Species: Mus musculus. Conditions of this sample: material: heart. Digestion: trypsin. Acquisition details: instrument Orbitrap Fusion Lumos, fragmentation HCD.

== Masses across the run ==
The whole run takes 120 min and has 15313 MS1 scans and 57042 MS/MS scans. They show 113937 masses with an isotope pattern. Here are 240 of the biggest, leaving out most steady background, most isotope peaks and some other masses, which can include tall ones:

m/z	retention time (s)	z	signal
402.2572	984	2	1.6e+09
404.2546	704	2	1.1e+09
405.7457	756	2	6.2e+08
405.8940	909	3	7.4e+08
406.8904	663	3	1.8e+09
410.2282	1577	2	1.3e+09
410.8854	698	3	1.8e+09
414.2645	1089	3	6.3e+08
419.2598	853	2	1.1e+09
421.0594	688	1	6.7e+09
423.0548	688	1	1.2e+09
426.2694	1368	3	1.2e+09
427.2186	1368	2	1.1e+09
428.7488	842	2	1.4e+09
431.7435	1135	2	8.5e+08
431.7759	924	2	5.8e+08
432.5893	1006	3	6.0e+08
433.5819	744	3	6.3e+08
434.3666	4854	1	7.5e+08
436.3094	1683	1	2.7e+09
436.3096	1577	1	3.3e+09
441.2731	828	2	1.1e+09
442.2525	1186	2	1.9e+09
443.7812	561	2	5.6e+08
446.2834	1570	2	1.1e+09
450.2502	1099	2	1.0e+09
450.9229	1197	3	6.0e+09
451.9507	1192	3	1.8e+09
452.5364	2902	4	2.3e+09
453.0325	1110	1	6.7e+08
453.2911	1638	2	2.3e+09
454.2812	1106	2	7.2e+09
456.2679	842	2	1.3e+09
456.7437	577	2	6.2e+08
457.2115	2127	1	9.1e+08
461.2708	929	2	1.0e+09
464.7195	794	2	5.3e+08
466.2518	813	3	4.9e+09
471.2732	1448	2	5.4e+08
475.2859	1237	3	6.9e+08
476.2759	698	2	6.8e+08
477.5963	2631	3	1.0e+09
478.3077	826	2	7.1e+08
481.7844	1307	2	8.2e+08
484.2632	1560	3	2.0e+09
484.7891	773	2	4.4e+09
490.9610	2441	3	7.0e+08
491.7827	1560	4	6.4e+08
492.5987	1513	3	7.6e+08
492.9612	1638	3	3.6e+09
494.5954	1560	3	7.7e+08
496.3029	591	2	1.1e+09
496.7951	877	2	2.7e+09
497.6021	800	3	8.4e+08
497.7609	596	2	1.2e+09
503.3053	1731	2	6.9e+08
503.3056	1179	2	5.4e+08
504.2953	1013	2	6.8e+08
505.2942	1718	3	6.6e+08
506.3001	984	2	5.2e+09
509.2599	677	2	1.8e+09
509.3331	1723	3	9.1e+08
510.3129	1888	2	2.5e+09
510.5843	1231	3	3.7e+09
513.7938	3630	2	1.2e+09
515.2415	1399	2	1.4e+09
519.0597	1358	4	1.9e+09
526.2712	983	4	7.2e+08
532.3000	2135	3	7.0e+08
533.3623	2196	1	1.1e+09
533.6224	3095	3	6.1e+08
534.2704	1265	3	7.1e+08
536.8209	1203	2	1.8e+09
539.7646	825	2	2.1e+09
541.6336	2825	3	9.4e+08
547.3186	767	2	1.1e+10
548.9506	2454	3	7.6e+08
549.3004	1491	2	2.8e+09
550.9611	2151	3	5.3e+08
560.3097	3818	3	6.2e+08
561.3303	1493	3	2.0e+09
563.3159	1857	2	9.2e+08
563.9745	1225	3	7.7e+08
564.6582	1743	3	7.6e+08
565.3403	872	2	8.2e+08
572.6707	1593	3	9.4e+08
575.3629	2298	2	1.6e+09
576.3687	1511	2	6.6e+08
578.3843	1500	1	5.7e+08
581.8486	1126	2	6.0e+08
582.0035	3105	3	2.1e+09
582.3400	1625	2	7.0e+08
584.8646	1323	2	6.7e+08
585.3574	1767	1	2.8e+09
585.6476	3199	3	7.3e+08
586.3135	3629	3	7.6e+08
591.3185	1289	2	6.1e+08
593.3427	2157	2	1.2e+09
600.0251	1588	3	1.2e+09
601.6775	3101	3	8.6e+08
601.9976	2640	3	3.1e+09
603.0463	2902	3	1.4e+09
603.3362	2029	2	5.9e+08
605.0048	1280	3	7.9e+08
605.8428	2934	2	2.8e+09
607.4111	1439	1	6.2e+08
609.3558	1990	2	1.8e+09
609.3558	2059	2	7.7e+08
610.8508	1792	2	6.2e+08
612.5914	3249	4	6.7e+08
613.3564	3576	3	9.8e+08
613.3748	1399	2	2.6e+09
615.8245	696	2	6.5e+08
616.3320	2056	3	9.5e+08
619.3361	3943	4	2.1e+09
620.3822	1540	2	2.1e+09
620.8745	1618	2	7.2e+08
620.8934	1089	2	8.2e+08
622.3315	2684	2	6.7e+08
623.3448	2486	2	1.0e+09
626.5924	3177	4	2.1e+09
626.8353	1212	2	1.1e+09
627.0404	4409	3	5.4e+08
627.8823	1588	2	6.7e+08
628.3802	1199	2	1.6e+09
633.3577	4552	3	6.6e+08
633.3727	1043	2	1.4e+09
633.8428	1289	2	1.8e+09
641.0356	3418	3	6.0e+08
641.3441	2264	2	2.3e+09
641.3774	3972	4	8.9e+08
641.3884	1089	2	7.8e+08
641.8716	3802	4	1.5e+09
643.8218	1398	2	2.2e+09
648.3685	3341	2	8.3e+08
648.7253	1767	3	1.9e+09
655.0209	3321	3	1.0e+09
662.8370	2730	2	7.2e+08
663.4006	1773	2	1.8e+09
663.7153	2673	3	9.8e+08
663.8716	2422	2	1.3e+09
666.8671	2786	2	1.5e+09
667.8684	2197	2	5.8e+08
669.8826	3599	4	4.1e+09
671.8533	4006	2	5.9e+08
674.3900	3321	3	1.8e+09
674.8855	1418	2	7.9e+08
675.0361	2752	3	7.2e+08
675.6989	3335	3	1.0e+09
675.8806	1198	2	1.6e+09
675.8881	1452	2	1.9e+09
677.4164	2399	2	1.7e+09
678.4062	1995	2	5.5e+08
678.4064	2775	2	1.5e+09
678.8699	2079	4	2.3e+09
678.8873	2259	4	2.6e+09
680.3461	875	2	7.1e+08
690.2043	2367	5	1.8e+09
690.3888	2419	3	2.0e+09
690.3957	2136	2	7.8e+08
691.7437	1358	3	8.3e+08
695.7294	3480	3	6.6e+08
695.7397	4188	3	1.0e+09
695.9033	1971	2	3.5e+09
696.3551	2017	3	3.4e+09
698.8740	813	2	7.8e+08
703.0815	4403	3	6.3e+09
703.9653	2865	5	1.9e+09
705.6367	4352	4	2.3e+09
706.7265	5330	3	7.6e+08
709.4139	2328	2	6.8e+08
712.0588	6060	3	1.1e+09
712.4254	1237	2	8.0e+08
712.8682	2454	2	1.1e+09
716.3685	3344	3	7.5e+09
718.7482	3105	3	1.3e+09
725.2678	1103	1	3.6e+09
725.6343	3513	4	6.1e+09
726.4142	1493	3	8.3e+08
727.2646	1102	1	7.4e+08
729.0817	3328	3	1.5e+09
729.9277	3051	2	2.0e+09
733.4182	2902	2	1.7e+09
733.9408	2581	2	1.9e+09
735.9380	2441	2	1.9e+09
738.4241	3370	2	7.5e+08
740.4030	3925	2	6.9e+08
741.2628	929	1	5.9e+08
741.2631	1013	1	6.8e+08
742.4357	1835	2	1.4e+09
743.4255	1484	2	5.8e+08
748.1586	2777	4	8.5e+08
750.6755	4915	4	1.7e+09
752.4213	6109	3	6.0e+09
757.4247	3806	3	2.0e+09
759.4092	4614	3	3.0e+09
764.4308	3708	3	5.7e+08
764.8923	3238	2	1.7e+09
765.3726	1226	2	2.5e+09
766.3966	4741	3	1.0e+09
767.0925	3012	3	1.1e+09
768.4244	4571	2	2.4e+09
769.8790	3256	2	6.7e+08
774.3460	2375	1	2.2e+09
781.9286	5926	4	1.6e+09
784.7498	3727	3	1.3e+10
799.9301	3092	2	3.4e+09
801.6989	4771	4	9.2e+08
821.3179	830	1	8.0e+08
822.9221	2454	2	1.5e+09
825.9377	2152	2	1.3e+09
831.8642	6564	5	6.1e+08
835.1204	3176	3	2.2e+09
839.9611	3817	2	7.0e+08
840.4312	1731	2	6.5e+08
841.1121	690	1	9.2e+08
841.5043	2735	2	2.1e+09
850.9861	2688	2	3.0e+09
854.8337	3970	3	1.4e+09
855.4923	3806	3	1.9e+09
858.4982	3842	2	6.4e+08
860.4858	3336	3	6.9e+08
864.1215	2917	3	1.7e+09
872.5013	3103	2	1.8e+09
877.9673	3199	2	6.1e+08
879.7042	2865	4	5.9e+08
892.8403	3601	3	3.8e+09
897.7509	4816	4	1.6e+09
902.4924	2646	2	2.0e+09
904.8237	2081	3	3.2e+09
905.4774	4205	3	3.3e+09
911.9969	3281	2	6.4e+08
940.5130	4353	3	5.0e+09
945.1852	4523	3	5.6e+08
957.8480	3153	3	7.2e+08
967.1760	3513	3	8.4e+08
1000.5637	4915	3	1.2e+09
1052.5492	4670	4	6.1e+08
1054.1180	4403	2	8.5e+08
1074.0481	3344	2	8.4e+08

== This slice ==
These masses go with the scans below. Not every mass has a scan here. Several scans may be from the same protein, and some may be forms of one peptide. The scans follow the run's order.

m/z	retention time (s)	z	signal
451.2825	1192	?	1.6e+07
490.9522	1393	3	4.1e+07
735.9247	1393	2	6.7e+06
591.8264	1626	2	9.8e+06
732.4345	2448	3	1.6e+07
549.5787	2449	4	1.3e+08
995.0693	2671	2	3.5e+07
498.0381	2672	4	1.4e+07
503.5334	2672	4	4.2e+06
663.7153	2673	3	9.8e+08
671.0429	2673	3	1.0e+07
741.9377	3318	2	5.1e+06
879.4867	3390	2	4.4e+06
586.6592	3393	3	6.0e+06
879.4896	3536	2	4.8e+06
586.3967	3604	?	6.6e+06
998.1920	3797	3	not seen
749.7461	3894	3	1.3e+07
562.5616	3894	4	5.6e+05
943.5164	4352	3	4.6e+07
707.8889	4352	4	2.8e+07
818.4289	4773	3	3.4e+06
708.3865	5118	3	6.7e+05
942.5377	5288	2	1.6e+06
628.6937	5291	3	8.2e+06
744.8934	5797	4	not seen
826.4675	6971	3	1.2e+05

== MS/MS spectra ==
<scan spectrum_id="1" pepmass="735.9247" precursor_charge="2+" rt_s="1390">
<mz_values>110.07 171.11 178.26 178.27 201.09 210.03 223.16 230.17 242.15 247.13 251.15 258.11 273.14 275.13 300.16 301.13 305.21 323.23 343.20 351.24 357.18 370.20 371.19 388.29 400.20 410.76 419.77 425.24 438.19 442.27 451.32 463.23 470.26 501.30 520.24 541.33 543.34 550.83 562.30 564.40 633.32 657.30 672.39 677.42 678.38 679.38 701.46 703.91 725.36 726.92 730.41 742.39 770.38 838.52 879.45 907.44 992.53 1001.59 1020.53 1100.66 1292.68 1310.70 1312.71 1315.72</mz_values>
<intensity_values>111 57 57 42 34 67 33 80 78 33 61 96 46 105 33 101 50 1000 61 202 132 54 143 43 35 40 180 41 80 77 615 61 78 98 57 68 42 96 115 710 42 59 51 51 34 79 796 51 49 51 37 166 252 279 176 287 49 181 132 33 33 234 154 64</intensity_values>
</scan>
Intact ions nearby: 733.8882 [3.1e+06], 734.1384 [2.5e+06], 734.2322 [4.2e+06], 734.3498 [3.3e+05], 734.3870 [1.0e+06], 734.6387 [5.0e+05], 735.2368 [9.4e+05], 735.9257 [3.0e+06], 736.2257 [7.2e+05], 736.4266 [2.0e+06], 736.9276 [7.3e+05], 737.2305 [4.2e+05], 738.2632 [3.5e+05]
What each peak is: 701.46 is y3; 564.40 is y2; 451.32 is y1; 907.44 is b8; 838.52 is y4; 770.38 is b7; 1001.59 is y5; 879.45 is a8; 742.39 is a7; 371.19 is b4; 357.18 is internal GAEV; 1020.53 is b9; 110.07 is imm H; 275.13 is internal HH; 301.13 is internal YH; 501.30 is y5^2+; 550.83 is y6^2+; 258.11 is internal GAE; 438.19 is internal YHH; 679.38 is y9^2+; 242.15 is b3; 470.26 is b5; 442.27 is a5; 251.15 is internal HL; 343.20 is a4; 171.11 is b2; 726.92 is parent-H2O^2+; 305.21 is whole tag; 992.53 is a9; 273.14 is internal YH-CO; 633.32 is b6; 400.20 is internal VYH; 201.09 is internal AE; 247.13 is internal HH-CO; 1100.66 is y6; 300.16 is internal AEV; 223.16 is internal HL-CO
First choice: IGAEVYHHLK[TMTpro] (prob. 99%)

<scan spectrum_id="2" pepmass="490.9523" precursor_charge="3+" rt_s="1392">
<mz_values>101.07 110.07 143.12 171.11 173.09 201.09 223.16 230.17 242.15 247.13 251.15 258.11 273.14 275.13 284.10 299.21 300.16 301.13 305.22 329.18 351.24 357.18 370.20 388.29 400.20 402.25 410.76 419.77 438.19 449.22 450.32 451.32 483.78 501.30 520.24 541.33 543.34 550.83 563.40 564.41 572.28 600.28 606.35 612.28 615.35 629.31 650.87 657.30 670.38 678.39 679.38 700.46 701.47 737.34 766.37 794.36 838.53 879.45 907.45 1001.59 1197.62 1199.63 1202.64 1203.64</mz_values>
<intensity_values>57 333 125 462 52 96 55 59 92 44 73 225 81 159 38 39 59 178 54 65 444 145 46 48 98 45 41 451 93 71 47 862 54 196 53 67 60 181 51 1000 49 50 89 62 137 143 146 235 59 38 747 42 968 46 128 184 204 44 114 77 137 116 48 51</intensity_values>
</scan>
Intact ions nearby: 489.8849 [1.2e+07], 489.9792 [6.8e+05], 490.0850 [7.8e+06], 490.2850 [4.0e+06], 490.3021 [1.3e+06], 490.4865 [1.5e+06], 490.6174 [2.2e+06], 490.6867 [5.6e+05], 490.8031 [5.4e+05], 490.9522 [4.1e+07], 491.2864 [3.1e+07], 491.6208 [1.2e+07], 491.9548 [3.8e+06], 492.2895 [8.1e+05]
Same neutral mass as scan 1, at another charge and at about the same time. Recurring here: scan 1's y1, y2, y3, y4, y5, y5^2+, y6^2+ and y9^2+.
What each peak is: 564.41 is y2; 701.47 is y3; 451.32 is y1; 679.38 is y9^2+; 171.11 is b2; 419.77 is y4^2+; 351.24 is y3^2+; 110.07 is imm H; 258.11 is internal GAE; 838.53 is y4; 501.30 is y5^2+; 550.83 is y6^2+; 301.13 is internal YH; 275.13 is internal HH; 650.87 is y8^2+; 357.18 is internal GAEV; 615.35 is y7^2+; 143.12 is a2; 907.45 is b8; 400.20 is internal VYH; 201.09 is internal AE; 438.19 is internal YHH; 242.15 is b3; 606.35 is y7-H2O^2+; 273.14 is internal YH-CO; 1001.59 is y5; 251.15 is internal HL; 670.38 is y9-H2O^2+; 300.16 is internal AEV; 223.16 is internal HL-CO; 305.22 is whole tag; 173.09 is internal AE-CO; 879.45 is a8; 247.13 is internal HH-CO
First choice: IGAEVYHHLK[TMTpro] (prob. 99%)

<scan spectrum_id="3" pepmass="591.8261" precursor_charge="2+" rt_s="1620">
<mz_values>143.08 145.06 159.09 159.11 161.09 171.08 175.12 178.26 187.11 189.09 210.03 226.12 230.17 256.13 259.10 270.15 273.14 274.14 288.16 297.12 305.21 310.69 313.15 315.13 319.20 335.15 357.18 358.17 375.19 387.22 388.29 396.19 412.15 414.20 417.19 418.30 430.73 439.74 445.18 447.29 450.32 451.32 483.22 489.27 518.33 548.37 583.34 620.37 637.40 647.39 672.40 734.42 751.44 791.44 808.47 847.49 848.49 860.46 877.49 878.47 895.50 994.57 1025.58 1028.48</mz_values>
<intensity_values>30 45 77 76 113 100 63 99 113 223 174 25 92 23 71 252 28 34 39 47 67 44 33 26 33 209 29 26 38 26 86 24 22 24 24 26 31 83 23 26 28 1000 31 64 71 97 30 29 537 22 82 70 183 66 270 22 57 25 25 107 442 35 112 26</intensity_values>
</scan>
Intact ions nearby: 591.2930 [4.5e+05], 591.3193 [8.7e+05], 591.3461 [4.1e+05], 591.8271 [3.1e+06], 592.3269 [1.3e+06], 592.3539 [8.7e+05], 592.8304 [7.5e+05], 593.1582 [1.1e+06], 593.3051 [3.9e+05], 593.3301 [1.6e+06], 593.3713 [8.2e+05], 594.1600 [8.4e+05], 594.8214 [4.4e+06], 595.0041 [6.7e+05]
What each peak is: 451.32 is y1; 637.40 is y2; 895.50 is y5; 808.47 is y4; 270.15 is b3-H2O; 189.09 is b2; 751.44 is y3; 187.11 is internal SV; 161.09 is a2; 878.47 is y5-NH3; 171.08 is b2-H2O; 439.74 is y5-NH3^2+; 159.09 is imm W; 159.11 is internal SV-CO; 259.10 is internal SGN; 734.42 is y3-NH3; 305.21 is whole tag; 791.44 is y4-NH3; 489.27 is y6-NH3^2+; 145.06 is internal SG; 288.16 is b3; 375.19 is b4; 994.57 is y6; 274.14 is internal SVS; 357.18 is b4-H2O; 620.37 is y2-NH3; 358.17 is internal VSGN; 877.49 is y5-H2O; 414.20 is b5-H2O; 256.13 is internal SVS-H2O; 445.18 is internal SGNW
First choice: TSVSGNWK[TMTpro] (prob. 99%)

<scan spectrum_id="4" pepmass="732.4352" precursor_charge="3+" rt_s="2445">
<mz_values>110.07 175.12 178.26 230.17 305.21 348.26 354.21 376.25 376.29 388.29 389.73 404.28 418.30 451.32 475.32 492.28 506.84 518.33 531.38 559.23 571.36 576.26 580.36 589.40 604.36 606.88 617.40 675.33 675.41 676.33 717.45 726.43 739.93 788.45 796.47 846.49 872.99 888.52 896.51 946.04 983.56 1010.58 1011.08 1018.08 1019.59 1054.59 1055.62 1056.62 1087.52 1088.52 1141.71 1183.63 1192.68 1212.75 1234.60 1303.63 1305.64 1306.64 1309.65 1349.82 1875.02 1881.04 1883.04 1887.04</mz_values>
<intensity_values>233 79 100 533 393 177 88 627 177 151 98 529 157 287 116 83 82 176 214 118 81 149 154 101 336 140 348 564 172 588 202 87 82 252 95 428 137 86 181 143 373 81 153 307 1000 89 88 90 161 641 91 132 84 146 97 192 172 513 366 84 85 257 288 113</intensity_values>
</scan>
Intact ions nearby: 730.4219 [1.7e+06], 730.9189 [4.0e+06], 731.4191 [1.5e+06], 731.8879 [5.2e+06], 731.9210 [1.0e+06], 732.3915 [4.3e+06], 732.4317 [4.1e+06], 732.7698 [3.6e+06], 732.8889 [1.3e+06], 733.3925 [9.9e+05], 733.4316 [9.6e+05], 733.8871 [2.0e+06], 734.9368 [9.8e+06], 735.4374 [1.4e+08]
What each peak is: 404.28 is b1; 846.49 is b5; 305.21 is whole tag; 604.36 is b3; 451.32 is y1; 110.07 is imm H; 717.45 is b4; 896.51 is y10^2+; 376.29 is a1; 675.41 is y6^2+; 580.36 is y2; 1212.75 is y5; 606.88 is y5^2+; 872.99 is b10^2+; 1183.63 is b8; 475.32 is b2; 796.47 is y8^2+; 1141.71 is y4; 1054.59 is b7; 726.43 is parent-H2O^3+; 1349.82 is y6; 492.28 is b6^2+; 739.93 is y7^2+; 506.84 is y3^2+; 571.36 is y4^2+
First choice: [TMTpro]-VAEIEHAEK[TMTpro]EK[TMTpro] (prob. 99%)

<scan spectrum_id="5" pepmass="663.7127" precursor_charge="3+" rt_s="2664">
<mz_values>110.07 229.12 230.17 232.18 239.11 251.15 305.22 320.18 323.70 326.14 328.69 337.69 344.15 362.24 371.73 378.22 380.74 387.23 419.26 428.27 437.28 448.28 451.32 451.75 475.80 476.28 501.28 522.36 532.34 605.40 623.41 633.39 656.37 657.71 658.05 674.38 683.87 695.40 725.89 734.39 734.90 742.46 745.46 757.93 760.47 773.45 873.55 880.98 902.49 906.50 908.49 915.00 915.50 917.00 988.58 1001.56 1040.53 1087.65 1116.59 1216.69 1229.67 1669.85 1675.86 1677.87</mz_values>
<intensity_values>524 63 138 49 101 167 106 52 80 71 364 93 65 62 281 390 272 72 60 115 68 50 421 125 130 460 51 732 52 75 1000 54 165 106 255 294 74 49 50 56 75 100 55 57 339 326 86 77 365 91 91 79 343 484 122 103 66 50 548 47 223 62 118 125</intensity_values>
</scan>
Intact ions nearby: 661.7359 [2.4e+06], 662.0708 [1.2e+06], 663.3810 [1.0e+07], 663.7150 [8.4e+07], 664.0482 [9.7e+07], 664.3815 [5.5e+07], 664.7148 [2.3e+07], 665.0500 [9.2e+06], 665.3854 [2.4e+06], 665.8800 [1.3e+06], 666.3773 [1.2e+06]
What each peak is: 623.41 is y3; 522.36 is y2; 1116.59 is b8; 110.07 is imm H; 476.28 is b2; 451.32 is y1; 902.49 is b6; 760.47 is y4; 773.45 is b5; 674.38 is b4; 371.73 is y4-H2O^2+; 380.74 is y4^2+; 658.05 is parent-NH3^3+; 1229.67 is b9; 251.15 is internal LH; 656.37 is b4-H2O; 988.58 is y6; 428.27 is y5-H2O^2+; 305.22 is whole tag; 657.71 is parent-H2O^3+; 1001.56 is b7; 239.11 is internal HT; 742.46 is y4-H2O; 873.55 is y5; 734.90 is b11^2+ iso1; 605.40 is y3-H2O; 683.87 is b10^2+; 326.14 is internal EVD-H2O; 437.28 is y5^2+; 344.15 is internal EVD; 229.12 is internal VE; 362.24 is b1; 734.39 is b11^2+; 745.46 is a5; 448.28 is a2; 1087.65 is y7; 1216.69 is y8
First choice: [TMTpro]-GNPTVEVDLHTAK[TMTpro] (prob. 99%)

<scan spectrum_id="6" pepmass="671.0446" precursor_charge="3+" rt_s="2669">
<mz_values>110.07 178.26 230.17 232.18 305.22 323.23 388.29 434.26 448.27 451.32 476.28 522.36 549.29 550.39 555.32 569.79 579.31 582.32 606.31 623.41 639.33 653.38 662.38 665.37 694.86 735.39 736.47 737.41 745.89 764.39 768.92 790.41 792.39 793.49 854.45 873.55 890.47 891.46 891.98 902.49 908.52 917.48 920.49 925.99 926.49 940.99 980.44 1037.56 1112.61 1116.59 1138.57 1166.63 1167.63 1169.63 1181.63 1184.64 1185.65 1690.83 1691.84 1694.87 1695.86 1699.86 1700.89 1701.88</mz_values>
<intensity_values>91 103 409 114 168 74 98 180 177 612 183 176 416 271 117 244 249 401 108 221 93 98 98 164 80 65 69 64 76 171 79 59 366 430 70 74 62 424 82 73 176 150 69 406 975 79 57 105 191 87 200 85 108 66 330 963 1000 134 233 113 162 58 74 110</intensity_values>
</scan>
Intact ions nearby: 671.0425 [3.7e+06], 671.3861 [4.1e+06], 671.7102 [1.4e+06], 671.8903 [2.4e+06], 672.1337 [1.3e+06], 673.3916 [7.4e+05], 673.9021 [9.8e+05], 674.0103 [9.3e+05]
Relative to scan 5, the neutral mass is about 22.00 Da heavier. The peaks in common include that scan's b2, b6, y1, y2, y3 and y5. Shifted by that mass, divided by the ion's charge: scan 5's b8 to 1138.57, b10^2+ to 694.86.
What each peak is: 451.32 is y1; 623.41 is y3; 1138.57 is b8; 476.28 is b2; 522.36 is y2; 305.22 is whole tag; 555.32 is y7^2+; 110.07 is imm H; 694.86 is b10^2+; 873.55 is y5; 902.49 is b6
First choice: [TMTpro]-GNPTVEVDLHTAK[TMTpro] with a sodium ion in place of a proton (+21.982 Da) (unlocalised) (prob. 90%)

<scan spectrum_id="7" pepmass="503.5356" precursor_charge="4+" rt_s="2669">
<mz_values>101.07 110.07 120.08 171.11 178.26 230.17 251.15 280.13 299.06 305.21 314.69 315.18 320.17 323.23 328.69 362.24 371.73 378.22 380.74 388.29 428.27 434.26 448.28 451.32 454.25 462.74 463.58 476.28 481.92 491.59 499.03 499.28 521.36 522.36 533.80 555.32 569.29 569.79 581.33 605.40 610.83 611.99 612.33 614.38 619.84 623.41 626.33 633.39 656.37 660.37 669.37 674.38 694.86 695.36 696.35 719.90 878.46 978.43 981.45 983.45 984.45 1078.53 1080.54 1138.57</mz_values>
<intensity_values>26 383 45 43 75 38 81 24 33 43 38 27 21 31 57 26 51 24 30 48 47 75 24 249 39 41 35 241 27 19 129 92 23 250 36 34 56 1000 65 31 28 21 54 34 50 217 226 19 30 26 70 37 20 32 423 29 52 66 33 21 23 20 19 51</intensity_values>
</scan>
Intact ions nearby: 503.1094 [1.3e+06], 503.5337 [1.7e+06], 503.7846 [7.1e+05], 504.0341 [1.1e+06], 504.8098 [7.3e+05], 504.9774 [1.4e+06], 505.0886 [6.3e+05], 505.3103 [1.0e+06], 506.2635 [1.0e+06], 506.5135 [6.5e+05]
Same neutral mass as scan 6, at another charge and at about the same time. Shared peaks include scan 6's b2, b8, b10^2+, y1, y2, y3 and y7^2+.
What each peak is: 110.07 is imm H; 522.36 is y2; 451.32 is y1; 476.28 is b2; 623.41 is y3; 499.03 is parent-H2O^4+; 499.28 is parent-NH3^4+; 251.15 is internal LH; 669.37 is y9^2+; 371.73 is y4-H2O^2+; 1138.57 is b8; 619.84 is y8^2+; 428.27 is y5-H2O^2+; 305.21 is whole tag; 674.38 is b4; 555.32 is y7^2+; 695.36 is b10^2+ iso1; 605.40 is y3-H2O; 380.74 is y4^2+; 656.37 is b4-H2O; 719.90 is y10^2+; 610.83 is y8-H2O^2+; 362.24 is b1; 660.37 is y9-H2O^2+; 448.28 is a2; 694.86 is b10^2+
First choice: [TMTpro]-GNPTVEVDLHTAK[TMTpro] and a sodium ion in place of a proton (+21.982 Da), position not fixed by the fragments (prob. 90%)

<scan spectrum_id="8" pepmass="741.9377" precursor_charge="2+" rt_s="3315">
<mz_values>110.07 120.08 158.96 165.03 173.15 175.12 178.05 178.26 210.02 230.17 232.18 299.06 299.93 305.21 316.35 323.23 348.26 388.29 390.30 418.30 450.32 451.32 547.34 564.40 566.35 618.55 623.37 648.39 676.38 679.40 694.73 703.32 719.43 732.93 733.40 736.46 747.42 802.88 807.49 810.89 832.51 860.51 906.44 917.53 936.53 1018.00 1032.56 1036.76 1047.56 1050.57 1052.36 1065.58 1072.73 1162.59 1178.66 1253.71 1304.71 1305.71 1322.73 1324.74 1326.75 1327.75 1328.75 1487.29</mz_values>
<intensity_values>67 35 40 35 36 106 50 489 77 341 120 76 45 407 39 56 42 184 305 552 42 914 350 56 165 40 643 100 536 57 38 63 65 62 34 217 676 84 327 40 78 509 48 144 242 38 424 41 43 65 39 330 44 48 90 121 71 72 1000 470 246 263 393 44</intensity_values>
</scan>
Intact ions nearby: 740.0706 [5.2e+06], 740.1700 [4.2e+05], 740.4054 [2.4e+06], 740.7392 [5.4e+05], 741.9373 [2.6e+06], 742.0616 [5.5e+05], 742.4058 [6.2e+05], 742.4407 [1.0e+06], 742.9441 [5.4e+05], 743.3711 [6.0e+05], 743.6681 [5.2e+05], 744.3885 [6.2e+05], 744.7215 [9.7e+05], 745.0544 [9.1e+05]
What each peak is: 451.32 is y1; 747.42 is b4; 623.37 is y3; 418.30 is b1; 676.38 is b3; 860.51 is b5; 1032.56 is b7; 305.21 is whole tag; 547.34 is b2; 1065.58 is y7; 807.49 is y5; 390.30 is a1; 936.53 is y6; 736.46 is y4; 566.35 is y2; 917.53 is b6; 648.39 is a3; 832.51 is a5; 719.43 is y4-NH3; 732.93 is parent-H2O^2+; 1047.56 is y7-H2O
First choice: [TMTpro]-IEEALGDK[TMTpro] (prob. 99%)

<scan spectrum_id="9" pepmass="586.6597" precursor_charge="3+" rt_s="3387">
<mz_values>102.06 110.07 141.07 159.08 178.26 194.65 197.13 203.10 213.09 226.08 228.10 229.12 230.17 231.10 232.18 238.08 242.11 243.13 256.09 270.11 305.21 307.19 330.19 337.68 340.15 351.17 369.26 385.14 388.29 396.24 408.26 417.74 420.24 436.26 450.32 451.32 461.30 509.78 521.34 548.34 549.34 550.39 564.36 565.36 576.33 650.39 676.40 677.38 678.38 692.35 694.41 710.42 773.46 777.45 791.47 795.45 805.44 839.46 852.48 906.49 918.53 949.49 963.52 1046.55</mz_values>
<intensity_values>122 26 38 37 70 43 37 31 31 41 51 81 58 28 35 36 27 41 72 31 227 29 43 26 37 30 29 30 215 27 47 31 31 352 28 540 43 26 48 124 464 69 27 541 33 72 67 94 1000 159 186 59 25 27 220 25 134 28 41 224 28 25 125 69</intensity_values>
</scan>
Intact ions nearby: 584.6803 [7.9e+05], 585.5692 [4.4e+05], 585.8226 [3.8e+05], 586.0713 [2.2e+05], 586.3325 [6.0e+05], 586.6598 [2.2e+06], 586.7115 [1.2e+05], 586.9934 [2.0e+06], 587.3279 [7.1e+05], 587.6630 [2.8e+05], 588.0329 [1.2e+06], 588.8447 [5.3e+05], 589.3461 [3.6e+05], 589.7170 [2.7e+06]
What each peak is: 678.38 is b3; 565.36 is y2; 451.32 is y1; 549.34 is b2; 436.26 is b1; 305.21 is whole tag; 906.49 is b5; 791.47 is b4; 694.41 is y3; 963.52 is b6; 548.34 is y2-NH3; 102.06 is imm E; 677.38 is y3-NH3; 229.12 is internal LD; 650.39 is a3; 1046.55 is b7-H2O; 676.40 is y3-H2O; 521.34 is a2; 408.26 is a1; 243.13 is internal IE; 852.48 is y5; 141.07 is internal GT-H2O; 159.08 is internal GT; 203.10 is internal TE-CO; 213.09 is internal TE-H2O; 417.74 is y5-H2O^2+; 231.10 is internal TE; 777.45 is y4-H2O; 773.46 is b4-H2O; 795.45 is y4; 949.49 is y6-H2O
First choice: [TMTpro]-MIELDGTENK[TMTpro] (prob. 70%); [TMTpro]-MLELDGTENK[TMTpro] (prob. 30%)

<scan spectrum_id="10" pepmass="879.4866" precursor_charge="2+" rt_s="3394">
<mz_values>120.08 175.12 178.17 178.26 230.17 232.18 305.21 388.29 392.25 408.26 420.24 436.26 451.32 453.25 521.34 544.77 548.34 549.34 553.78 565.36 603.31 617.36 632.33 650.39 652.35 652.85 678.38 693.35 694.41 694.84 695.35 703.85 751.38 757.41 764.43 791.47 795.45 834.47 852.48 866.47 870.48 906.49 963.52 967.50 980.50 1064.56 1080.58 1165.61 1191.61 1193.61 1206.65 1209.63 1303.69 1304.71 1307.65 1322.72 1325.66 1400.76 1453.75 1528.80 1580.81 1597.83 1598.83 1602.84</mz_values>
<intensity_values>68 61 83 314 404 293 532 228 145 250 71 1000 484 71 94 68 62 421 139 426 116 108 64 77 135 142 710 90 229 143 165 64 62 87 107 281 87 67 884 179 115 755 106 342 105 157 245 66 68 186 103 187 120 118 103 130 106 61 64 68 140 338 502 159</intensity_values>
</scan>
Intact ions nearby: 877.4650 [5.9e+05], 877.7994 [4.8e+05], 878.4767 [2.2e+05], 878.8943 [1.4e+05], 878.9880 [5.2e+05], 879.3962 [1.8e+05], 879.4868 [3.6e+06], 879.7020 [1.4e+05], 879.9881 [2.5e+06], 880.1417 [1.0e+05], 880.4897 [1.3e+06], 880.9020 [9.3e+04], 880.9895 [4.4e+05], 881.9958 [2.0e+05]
What each peak is: 436.26 is b1; 852.48 is y5; 906.49 is b5; 678.38 is b3; 305.21 is whole tag; 451.32 is y1; 565.36 is y2; 549.34 is b2; 967.50 is y6; 791.47 is b4; 408.26 is a1; 1080.58 is y7; 694.41 is y3; 1209.63 is y8; 1193.61 is b8; 1064.56 is b7; 652.85 is y9-H2O^2+; 1322.72 is y9; 1304.71 is y9-H2O; 870.48 is parent-H2O^2+; 963.52 is b6; 1307.65 is b9; 521.34 is a2; 795.45 is y4; 650.39 is a3; 1191.61 is y8-H2O; 834.47 is y5-H2O; 1165.61 is a8; 548.34 is y2-NH3
First choice: [TMTpro]-MIELDGTENK[TMTpro] (prob. 70%); [TMTpro]-MLELDGTENK[TMTpro] (prob. 30%)

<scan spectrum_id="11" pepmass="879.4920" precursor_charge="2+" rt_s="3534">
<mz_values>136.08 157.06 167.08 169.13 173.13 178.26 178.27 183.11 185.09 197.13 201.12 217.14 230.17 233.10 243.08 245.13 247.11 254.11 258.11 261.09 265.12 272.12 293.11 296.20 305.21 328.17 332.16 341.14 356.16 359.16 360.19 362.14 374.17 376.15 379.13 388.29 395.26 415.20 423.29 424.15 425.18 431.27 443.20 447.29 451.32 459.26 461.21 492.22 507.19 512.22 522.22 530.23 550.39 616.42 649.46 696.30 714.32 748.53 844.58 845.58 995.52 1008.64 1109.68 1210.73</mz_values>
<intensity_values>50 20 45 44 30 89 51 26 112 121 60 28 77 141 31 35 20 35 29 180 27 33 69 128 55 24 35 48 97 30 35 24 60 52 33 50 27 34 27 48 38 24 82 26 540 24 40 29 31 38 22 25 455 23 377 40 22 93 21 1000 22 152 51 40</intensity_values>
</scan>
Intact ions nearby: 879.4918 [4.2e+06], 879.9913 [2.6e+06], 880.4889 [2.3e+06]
What each peak is: 845.58 is y5; 451.32 is y1; 550.39 is y2; 649.46 is y3; 261.09 is b2; 1008.64 is y6; 233.10 is a2; 296.20 is internal PVV; 197.13 is internal PV; 356.16 is b3-H2O; 748.53 is y4; 443.20 is b4-H2O; 374.17 is b3; 201.12 is internal LS; 305.21 is whole tag; 1109.68 is y7; 136.08 is imm Y; 169.13 is internal PV-CO; 461.21 is b4; 1210.73 is y8; 245.13 is internal ML; 360.19 is internal YPV; 332.16 is internal MLS; 243.08 is b2-H2O; 173.13 is internal LS-CO; 217.14 is internal ML-CO; 395.26 is internal PVVV; 265.12 is internal TY; 183.11 is internal LS-H2O; 530.23 is b5-H2O; 459.26 is internal YPVV; 247.11 is internal TY-H2O
First choice: EMLSSTTYPVVVK[TMTpro] (prob. 99%)

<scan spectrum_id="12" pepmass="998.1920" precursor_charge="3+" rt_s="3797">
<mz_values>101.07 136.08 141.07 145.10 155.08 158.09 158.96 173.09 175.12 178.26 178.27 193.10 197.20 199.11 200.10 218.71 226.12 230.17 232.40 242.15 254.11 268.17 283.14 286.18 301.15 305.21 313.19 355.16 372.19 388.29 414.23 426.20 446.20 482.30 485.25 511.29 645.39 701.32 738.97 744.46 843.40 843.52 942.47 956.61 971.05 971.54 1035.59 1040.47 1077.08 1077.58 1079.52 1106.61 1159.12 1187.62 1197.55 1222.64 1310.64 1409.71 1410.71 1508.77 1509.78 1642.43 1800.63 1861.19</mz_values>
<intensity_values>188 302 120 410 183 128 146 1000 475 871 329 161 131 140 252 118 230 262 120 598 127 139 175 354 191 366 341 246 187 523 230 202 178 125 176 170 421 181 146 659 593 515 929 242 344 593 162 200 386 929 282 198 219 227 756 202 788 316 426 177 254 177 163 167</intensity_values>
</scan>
What each peak is: 173.09 is b2; 942.47 is y8; 1310.64 is y12-CH4SO; 1197.55 is y11-CH4SO; 744.46 is internal PDK[TMTpro]V; 242.15 is internal VAA; 843.40 is y7; 843.52 is internal PDK[TMTpro]VV; 175.12 is y1; 645.39 is internal PDK[TMTpro]; 145.10 is a2; 305.21 is whole tag; 286.18 is b3; 313.19 is internal AIQ; 1409.71 is b24^2+; 136.08 is imm Y; 1509.78 is y14-CH4SO iso1; 200.10 is internal AAG; 956.61 is internal PDK[TMTpro]VVI; 414.23 is b4; 1040.47 is y9-NH3; 101.07 is imm Q; 155.08 is b2-H2O; 701.32 is y5; 1508.77 is y14-CH4SO; 485.25 is y3; 268.17 is b3-H2O; 158.09 is y1-NH3
First choice: TAIQAAGYPDK[TMTpro]VVIGM[Oxidation]DVAASEFYR (prob. 80%); TAIQAAGYP[Oxidation]DK[TMTpro]VVIGMDVAASEFYR (prob. 5%); anything else (prob. 15%)

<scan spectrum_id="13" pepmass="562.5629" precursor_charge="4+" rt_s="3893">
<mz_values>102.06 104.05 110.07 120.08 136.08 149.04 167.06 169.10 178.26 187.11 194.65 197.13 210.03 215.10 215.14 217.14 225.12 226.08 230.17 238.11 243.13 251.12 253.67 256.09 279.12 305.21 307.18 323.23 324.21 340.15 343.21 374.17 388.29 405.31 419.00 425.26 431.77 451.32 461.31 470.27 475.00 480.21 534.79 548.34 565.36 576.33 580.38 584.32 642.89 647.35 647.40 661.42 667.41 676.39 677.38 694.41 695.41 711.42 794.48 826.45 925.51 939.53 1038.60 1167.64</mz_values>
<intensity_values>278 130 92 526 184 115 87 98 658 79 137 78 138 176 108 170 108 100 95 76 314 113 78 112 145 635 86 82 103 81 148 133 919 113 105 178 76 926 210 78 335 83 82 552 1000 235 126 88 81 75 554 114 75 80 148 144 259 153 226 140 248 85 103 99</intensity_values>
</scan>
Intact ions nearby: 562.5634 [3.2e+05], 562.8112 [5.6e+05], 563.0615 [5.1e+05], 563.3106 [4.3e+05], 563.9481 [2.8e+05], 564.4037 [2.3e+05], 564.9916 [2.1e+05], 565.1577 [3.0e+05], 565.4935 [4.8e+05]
What each peak is: 565.36 is y2; 451.32 is y1; 305.21 is whole tag; 647.40 is b3; 548.34 is y2-NH3; 120.08 is imm F; 102.06 is imm E; 695.41 is internal DK[TMTpro]F; 925.51 is b5; 794.48 is b4; 215.10 is b2; 711.42 is internal K[TMTpro]FM; 677.38 is y3-NH3; 694.41 is y3; 826.45 is internal DK[TMTpro]FM; 374.17 is internal MIE; 104.05 is imm M; 324.21 is b3^2+; 1038.60 is b6; 1167.64 is b7; 584.32 is b7^2+; 676.39 is y3-H2O; 187.11 is a2
First choice: VDK[TMTpro]FMIELDGTENK[TMTpro] (prob. 99%)

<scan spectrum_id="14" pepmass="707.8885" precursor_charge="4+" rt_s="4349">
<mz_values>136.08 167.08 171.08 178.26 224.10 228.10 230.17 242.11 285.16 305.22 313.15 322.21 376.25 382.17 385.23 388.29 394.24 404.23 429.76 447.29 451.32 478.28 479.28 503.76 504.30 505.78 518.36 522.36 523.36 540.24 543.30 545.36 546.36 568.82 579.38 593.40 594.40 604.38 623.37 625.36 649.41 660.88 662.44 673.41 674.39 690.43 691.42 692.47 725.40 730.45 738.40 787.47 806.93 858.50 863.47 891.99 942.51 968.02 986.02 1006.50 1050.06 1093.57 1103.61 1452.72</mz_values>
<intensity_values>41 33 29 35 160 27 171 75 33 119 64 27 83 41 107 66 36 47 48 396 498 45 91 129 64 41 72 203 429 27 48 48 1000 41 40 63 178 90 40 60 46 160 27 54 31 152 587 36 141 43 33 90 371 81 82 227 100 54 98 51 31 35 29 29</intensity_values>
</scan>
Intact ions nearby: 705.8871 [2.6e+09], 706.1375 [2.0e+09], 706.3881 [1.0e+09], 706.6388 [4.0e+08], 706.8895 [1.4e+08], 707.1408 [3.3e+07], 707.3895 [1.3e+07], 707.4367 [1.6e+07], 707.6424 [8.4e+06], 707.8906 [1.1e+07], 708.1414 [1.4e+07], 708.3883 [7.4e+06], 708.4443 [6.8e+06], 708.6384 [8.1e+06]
What each peak is: 546.36 is b3; 451.32 is y1; 447.29 is b2; 806.93 is y11^2+; 891.99 is y13^2+; 224.10 is internal PSG-H2O; 660.88 is y9^2+; 725.40 is y10^2+; 305.22 is whole tag; 942.51 is y14^2+; 986.02 is y15^2+; 787.47 is b6; 376.25 is b1; 863.47 is y12^2+; 858.50 is b7; 242.11 is internal PSG; 518.36 is a3; 313.15 is internal PSGA; 504.30 is y6^2+; 625.36 is y8^2+; 730.45 is b5; 568.82 is y7^2+; 136.08 is imm Y; 623.37 is y3; 1093.57 is y18^2+; 738.40 is y4; 1050.06 is y17^2+; 1103.61 is b10
First choice: [TMTpro]-AAVPSGASTGIYEALELRDGDK[TMTpro] (prob. 99%)

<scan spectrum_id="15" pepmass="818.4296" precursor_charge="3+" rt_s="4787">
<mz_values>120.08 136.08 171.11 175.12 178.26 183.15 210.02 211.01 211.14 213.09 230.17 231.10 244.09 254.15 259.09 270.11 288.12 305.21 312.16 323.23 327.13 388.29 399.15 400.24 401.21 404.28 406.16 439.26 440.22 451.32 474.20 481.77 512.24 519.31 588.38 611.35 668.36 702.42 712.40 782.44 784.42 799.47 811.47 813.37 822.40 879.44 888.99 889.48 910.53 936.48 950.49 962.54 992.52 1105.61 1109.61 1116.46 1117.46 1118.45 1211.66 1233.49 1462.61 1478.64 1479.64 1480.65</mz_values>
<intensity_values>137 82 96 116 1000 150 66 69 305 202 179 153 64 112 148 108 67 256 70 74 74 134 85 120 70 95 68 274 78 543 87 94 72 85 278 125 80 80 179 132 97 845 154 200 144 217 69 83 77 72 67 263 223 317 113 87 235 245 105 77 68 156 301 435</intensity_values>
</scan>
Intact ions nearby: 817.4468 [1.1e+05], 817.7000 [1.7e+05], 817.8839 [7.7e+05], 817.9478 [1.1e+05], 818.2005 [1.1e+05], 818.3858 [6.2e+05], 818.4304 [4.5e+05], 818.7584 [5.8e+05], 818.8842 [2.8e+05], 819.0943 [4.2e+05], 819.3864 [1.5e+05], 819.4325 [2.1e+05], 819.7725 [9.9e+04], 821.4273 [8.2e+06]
What each peak is: 799.47 is y4; 451.32 is y1; 588.38 is y2; 439.26 is internal PLID; 962.54 is y5; 305.21 is whole tag; 120.08 is imm F; 782.44 is y4-NH3; 400.24 is y4^2+; 1109.61 is y6; 254.15 is b3-H2O; 270.11 is internal GTE-H2O; 171.11 is b2; 481.77 is y5^2+; 889.48 is y12^2+ iso1; 136.08 is imm Y; 668.36 is internal PLIDQT; 702.42 is y3; 401.21 is b4; 888.99 is y12^2+; 406.16 is internal EEF; 288.12 is internal GTE
First choice: LGTEEFPLIDQTFYPNHK[TMTpro] (prob. 99%)

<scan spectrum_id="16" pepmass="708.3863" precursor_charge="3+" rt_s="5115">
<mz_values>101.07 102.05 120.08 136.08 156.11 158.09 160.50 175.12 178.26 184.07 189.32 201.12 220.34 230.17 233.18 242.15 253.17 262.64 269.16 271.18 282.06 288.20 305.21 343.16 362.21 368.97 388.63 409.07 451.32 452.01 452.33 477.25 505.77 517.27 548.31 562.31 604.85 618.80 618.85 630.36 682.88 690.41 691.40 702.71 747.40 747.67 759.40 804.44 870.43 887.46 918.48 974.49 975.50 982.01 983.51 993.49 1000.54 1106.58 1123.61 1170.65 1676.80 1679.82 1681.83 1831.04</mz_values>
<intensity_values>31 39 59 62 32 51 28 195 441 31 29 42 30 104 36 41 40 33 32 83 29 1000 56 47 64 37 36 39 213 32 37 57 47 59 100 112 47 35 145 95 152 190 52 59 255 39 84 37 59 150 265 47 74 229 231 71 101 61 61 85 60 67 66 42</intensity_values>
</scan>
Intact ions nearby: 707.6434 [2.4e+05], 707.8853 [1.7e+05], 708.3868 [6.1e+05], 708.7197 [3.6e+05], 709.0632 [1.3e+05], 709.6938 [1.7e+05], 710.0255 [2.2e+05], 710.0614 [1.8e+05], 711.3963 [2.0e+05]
What each peak is: 288.20 is y2; 918.48 is b13^2+; 747.40 is b10^2+; 983.51 is y8-NH3; 175.12 is y1; 682.88 is b9^2+; 887.46 is y7; 618.85 is b8^2+; 562.31 is b7^2+; 1000.54 is y8; 548.31 is y9-H2O^2+; 630.36 is y5; 1170.65 is y10; 759.40 is y6; 271.18 is y2-NH3; 993.49 is b6-NH3; 362.21 is b3^2+; 1106.58 is b7-NH3; 1123.61 is b7; 702.71 is parent-NH3^3+; 517.27 is y4; 870.43 is y7-NH3; 120.08 is imm F; 477.25 is b5^2+; 305.21 is whole tag; 158.09 is y1-NH3; 505.77 is b6^2+; 343.16 is internal IND; 242.15 is internal IQ; 102.05 is imm E; 101.07 is imm Q
First choice: [TMTpro]-FRDTEGLIQEINDLR (prob. 99%)

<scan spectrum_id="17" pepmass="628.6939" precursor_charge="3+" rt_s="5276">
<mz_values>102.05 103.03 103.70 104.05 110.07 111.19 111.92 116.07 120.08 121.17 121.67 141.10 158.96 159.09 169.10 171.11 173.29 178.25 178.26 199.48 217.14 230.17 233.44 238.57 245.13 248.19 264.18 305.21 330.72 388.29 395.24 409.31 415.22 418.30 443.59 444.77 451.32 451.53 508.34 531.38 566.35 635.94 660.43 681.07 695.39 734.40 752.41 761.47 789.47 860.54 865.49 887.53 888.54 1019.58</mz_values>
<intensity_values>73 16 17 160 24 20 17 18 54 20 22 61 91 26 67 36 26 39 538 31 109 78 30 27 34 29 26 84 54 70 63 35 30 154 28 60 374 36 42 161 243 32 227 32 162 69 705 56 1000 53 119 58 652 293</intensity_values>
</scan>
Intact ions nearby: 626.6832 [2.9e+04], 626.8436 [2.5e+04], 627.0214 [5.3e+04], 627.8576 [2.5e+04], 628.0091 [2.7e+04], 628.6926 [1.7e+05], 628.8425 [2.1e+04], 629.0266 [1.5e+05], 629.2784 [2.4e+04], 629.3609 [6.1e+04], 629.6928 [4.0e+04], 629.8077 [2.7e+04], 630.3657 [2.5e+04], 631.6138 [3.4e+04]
What each peak is: 789.47 is b4; 752.41 is y4; 888.54 is b5; 451.32 is y1; 1019.58 is b6; 566.35 is y2; 660.43 is b3; 695.39 is y3; 531.38 is b2; 104.05 is imm M; 418.30 is b1; 865.49 is y5; 217.14 is internal MI-CO; 305.21 is whole tag; 102.05 is imm E; 734.40 is y4-H2O; 761.47 is a4; 860.54 is a5; 171.11 is internal IG; 245.13 is internal MI
First choice: [TMTpro]-LIEEVMIGEDK[TMTpro] (prob. 99%)

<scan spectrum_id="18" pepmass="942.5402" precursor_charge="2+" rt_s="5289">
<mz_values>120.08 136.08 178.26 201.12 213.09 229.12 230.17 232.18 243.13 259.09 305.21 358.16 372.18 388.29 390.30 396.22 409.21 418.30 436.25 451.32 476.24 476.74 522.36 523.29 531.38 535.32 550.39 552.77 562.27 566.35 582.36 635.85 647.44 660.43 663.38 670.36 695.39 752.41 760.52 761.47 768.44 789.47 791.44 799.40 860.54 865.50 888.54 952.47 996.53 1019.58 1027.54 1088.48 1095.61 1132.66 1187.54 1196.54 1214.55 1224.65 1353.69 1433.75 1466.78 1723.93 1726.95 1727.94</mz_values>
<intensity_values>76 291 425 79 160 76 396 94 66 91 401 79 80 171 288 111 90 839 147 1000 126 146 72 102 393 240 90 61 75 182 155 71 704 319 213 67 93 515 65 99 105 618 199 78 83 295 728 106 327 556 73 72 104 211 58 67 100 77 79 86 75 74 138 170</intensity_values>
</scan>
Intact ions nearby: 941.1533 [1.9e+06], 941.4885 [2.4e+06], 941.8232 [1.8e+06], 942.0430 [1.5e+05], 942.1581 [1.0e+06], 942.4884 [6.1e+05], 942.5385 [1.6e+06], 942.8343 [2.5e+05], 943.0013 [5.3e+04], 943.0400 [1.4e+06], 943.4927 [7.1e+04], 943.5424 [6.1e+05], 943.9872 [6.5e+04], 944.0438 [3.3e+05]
The same neutral mass as scan 17, in a different charge state and at about the same time. The peaks in common include that scan's b4, b5, b6, y1, y2, y3, y4 and y5.
What each peak is: 451.32 is y1; 418.30 is b1; 888.54 is b5; 789.47 is b4; 1019.58 is b6; 752.41 is y4; 305.21 is whole tag; 531.38 is b2; 996.53 is y6; 660.43 is b3; 865.50 is y5; 390.30 is a1; 1132.66 is b7; 566.35 is y2; 1095.61 is y7; 761.47 is a4; 695.39 is y3; 259.09 is internal EE; 1433.75 is b10; 860.54 is a5; 372.18 is internal IEE; 1353.69 is y9; 201.12 is internal EV-CO; 358.16 is internal EEV; 1224.65 is y8; 229.12 is internal EV; 1466.78 is y10; 243.13 is internal IE
First choice: [TMTpro]-LIEEVMIGEDK[TMTpro] (prob. 99%)
Looks chimeric with: [TMTpro]-MVQQC[Carbamidomethyl]C[Carbamidomethyl]TYVEEITDLPVK[TMTpro] [z=3] - 535.32 is b2; 550.39 is y2; 647.44 is y3; 663.38 is b3; 760.52 is y4; 791.44 is b4

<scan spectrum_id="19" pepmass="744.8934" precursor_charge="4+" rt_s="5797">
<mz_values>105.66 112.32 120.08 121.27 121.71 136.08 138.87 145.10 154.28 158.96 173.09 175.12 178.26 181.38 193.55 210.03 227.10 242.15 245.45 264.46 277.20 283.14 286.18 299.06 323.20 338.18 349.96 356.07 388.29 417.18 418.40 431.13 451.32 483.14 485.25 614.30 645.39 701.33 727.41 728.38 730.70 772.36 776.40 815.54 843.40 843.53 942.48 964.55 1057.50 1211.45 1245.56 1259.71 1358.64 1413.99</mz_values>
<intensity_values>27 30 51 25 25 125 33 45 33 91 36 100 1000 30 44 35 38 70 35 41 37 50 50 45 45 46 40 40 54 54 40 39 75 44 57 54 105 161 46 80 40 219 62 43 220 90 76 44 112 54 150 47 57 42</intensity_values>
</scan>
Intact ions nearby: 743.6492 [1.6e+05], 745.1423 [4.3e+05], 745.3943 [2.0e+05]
What each peak is: 843.40 is y7; 772.36 is y6; 701.33 is y5; 1245.56 is y11; 136.08 is imm Y; 1057.50 is y9; 645.39 is internal PDK[TMTpro]; 175.12 is y1; 843.53 is internal PDK[TMTpro]VV; 942.48 is y8; 242.15 is internal VAA; 776.40 is b8; 1358.64 is y12; 485.25 is y3; 614.30 is y4; 417.18 is internal IGMD; 120.08 is imm F; 286.18 is b3; 338.18 is y2; 145.10 is a2; 173.09 is b2
First choice: TAIQAAGYPDK[TMTpro]VVIGMDVAASEFYR (prob. 99%)

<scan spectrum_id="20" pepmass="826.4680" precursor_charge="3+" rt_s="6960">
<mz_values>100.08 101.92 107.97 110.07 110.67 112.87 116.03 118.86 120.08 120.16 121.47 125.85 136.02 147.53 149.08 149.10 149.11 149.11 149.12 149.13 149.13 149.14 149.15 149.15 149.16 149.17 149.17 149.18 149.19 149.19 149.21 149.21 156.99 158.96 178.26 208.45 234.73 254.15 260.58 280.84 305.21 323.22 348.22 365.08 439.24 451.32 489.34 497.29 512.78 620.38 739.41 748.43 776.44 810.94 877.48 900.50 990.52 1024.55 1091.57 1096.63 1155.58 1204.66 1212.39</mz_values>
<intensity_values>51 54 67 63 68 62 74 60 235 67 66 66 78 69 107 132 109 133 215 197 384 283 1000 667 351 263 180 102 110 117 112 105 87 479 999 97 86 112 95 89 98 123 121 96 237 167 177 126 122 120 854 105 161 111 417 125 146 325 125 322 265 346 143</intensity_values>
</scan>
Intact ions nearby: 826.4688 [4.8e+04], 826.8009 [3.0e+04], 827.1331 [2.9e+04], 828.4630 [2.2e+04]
What each peak is: 877.48 is b5; 1024.55 is b6; 1096.63 is y8; 1155.58 is b7; 120.08 is imm F; 489.34 is b2; 451.32 is y1; 900.50 is y6; 620.38 is b3; 748.43 is b4; 305.21 is whole tag
First choice: [TMTpro]-LAMQEFMILPVGASSFK[TMTpro] (prob. 99%)

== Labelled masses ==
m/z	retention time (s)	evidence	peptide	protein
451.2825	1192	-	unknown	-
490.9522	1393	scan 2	IGAEVYHHLK[TMTpro]	Eno3
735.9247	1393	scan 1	IGAEVYHHLK[TMTpro]	Eno3
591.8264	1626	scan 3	TSVSGNWK[TMTpro]	Syn1
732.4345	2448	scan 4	[TMTpro]-VAEIEHAEK[TMTpro]EK[TMTpro]	Cct2
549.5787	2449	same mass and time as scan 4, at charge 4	[TMTpro]-VAEIEHAEK[TMTpro]EK[TMTpro]	Cct2
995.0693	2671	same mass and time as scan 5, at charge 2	[TMTpro]-GNPTVEVDLHTAK[TMTpro]	Eno3
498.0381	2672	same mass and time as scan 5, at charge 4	[TMTpro]-GNPTVEVDLHTAK[TMTpro]	Eno3
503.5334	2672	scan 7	[TMTpro]-GNPTVEVDLHTAK[TMTpro] with a sodium ion in place of a proton (+21.982 Da) (unlocalised)	Eno3
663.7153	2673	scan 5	[TMTpro]-GNPTVEVDLHTAK[TMTpro]	Eno3
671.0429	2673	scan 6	[TMTpro]-GNPTVEVDLHTAK[TMTpro] plus a sodium ion in place of a proton (+21.982 Da), site not determined	Eno3
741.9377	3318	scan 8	[TMTpro]-IEEALGDK[TMTpro]	Eno3
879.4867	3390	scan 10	[TMTpro]-MIELDGTENK[TMTpro] (I or L uncertain)	Eno3 (or a close relative)
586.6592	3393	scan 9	[TMTpro]-MIELDGTENK[TMTpro] (I or L uncertain)	Eno3 (or a close relative)
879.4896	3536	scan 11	EMLSSTTYPVVVK[TMTpro]	Syn1
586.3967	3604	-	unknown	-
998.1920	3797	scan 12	TAIQAAGYPDK[TMTpro]VVIGM[Oxidation]DVAASEFYR (site uncertain)	Eno3
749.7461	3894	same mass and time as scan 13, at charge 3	VDK[TMTpro]FMIELDGTENK[TMTpro]	Eno3
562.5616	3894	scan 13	VDK[TMTpro]FMIELDGTENK[TMTpro]	Eno3
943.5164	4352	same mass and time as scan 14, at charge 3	[TMTpro]-AAVPSGASTGIYEALELRDGDK[TMTpro]	Eno3 (or a close relative)
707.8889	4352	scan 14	[TMTpro]-AAVPSGASTGIYEALELRDGDK[TMTpro]	Eno3 (or a close relative)
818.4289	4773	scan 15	LGTEEFPLIDQTFYPNHK[TMTpro]	Syn1
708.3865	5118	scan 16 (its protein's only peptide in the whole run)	[TMTpro]-FRDTEGLIQEINDLR	Ppfibp1 (rests on one peptide)
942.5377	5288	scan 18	[TMTpro]-LIEEVMIGEDK[TMTpro]	Cct2
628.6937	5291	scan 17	[TMTpro]-LIEEVMIGEDK[TMTpro]	Cct2
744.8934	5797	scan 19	TAIQAAGYPDK[TMTpro]VVIGMDVAASEFYR	Eno3
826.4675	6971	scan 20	[TMTpro]-LAMQEFMILPVGASSFK[TMTpro]	Eno3

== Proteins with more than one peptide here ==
- Scans 1, 2, 5, 6, 7, 8, 9, 10, 12, 13, 14, 19 and 20: 8 peptides of Beta-enolase (Eno3, P21550). These scans cover residues 16-28, 33-54, 90-103, 163-179, 184-193, 229-253 and 413-420 of its 434 residues. 2 of the peptides could also come from a close relative.
- Scans 3, 11 and 15: 3 peptides of Synapsin-1 (Syn1, O88935). These scans cover residues 239-269 and 329-336 of its 706 residues.
- Scans 4, 17 and 18: 2 peptides of T-complex protein 1 subunit beta (Cct2, P80314). These scans cover residues 264-274 and 348-358 of its 535 residues.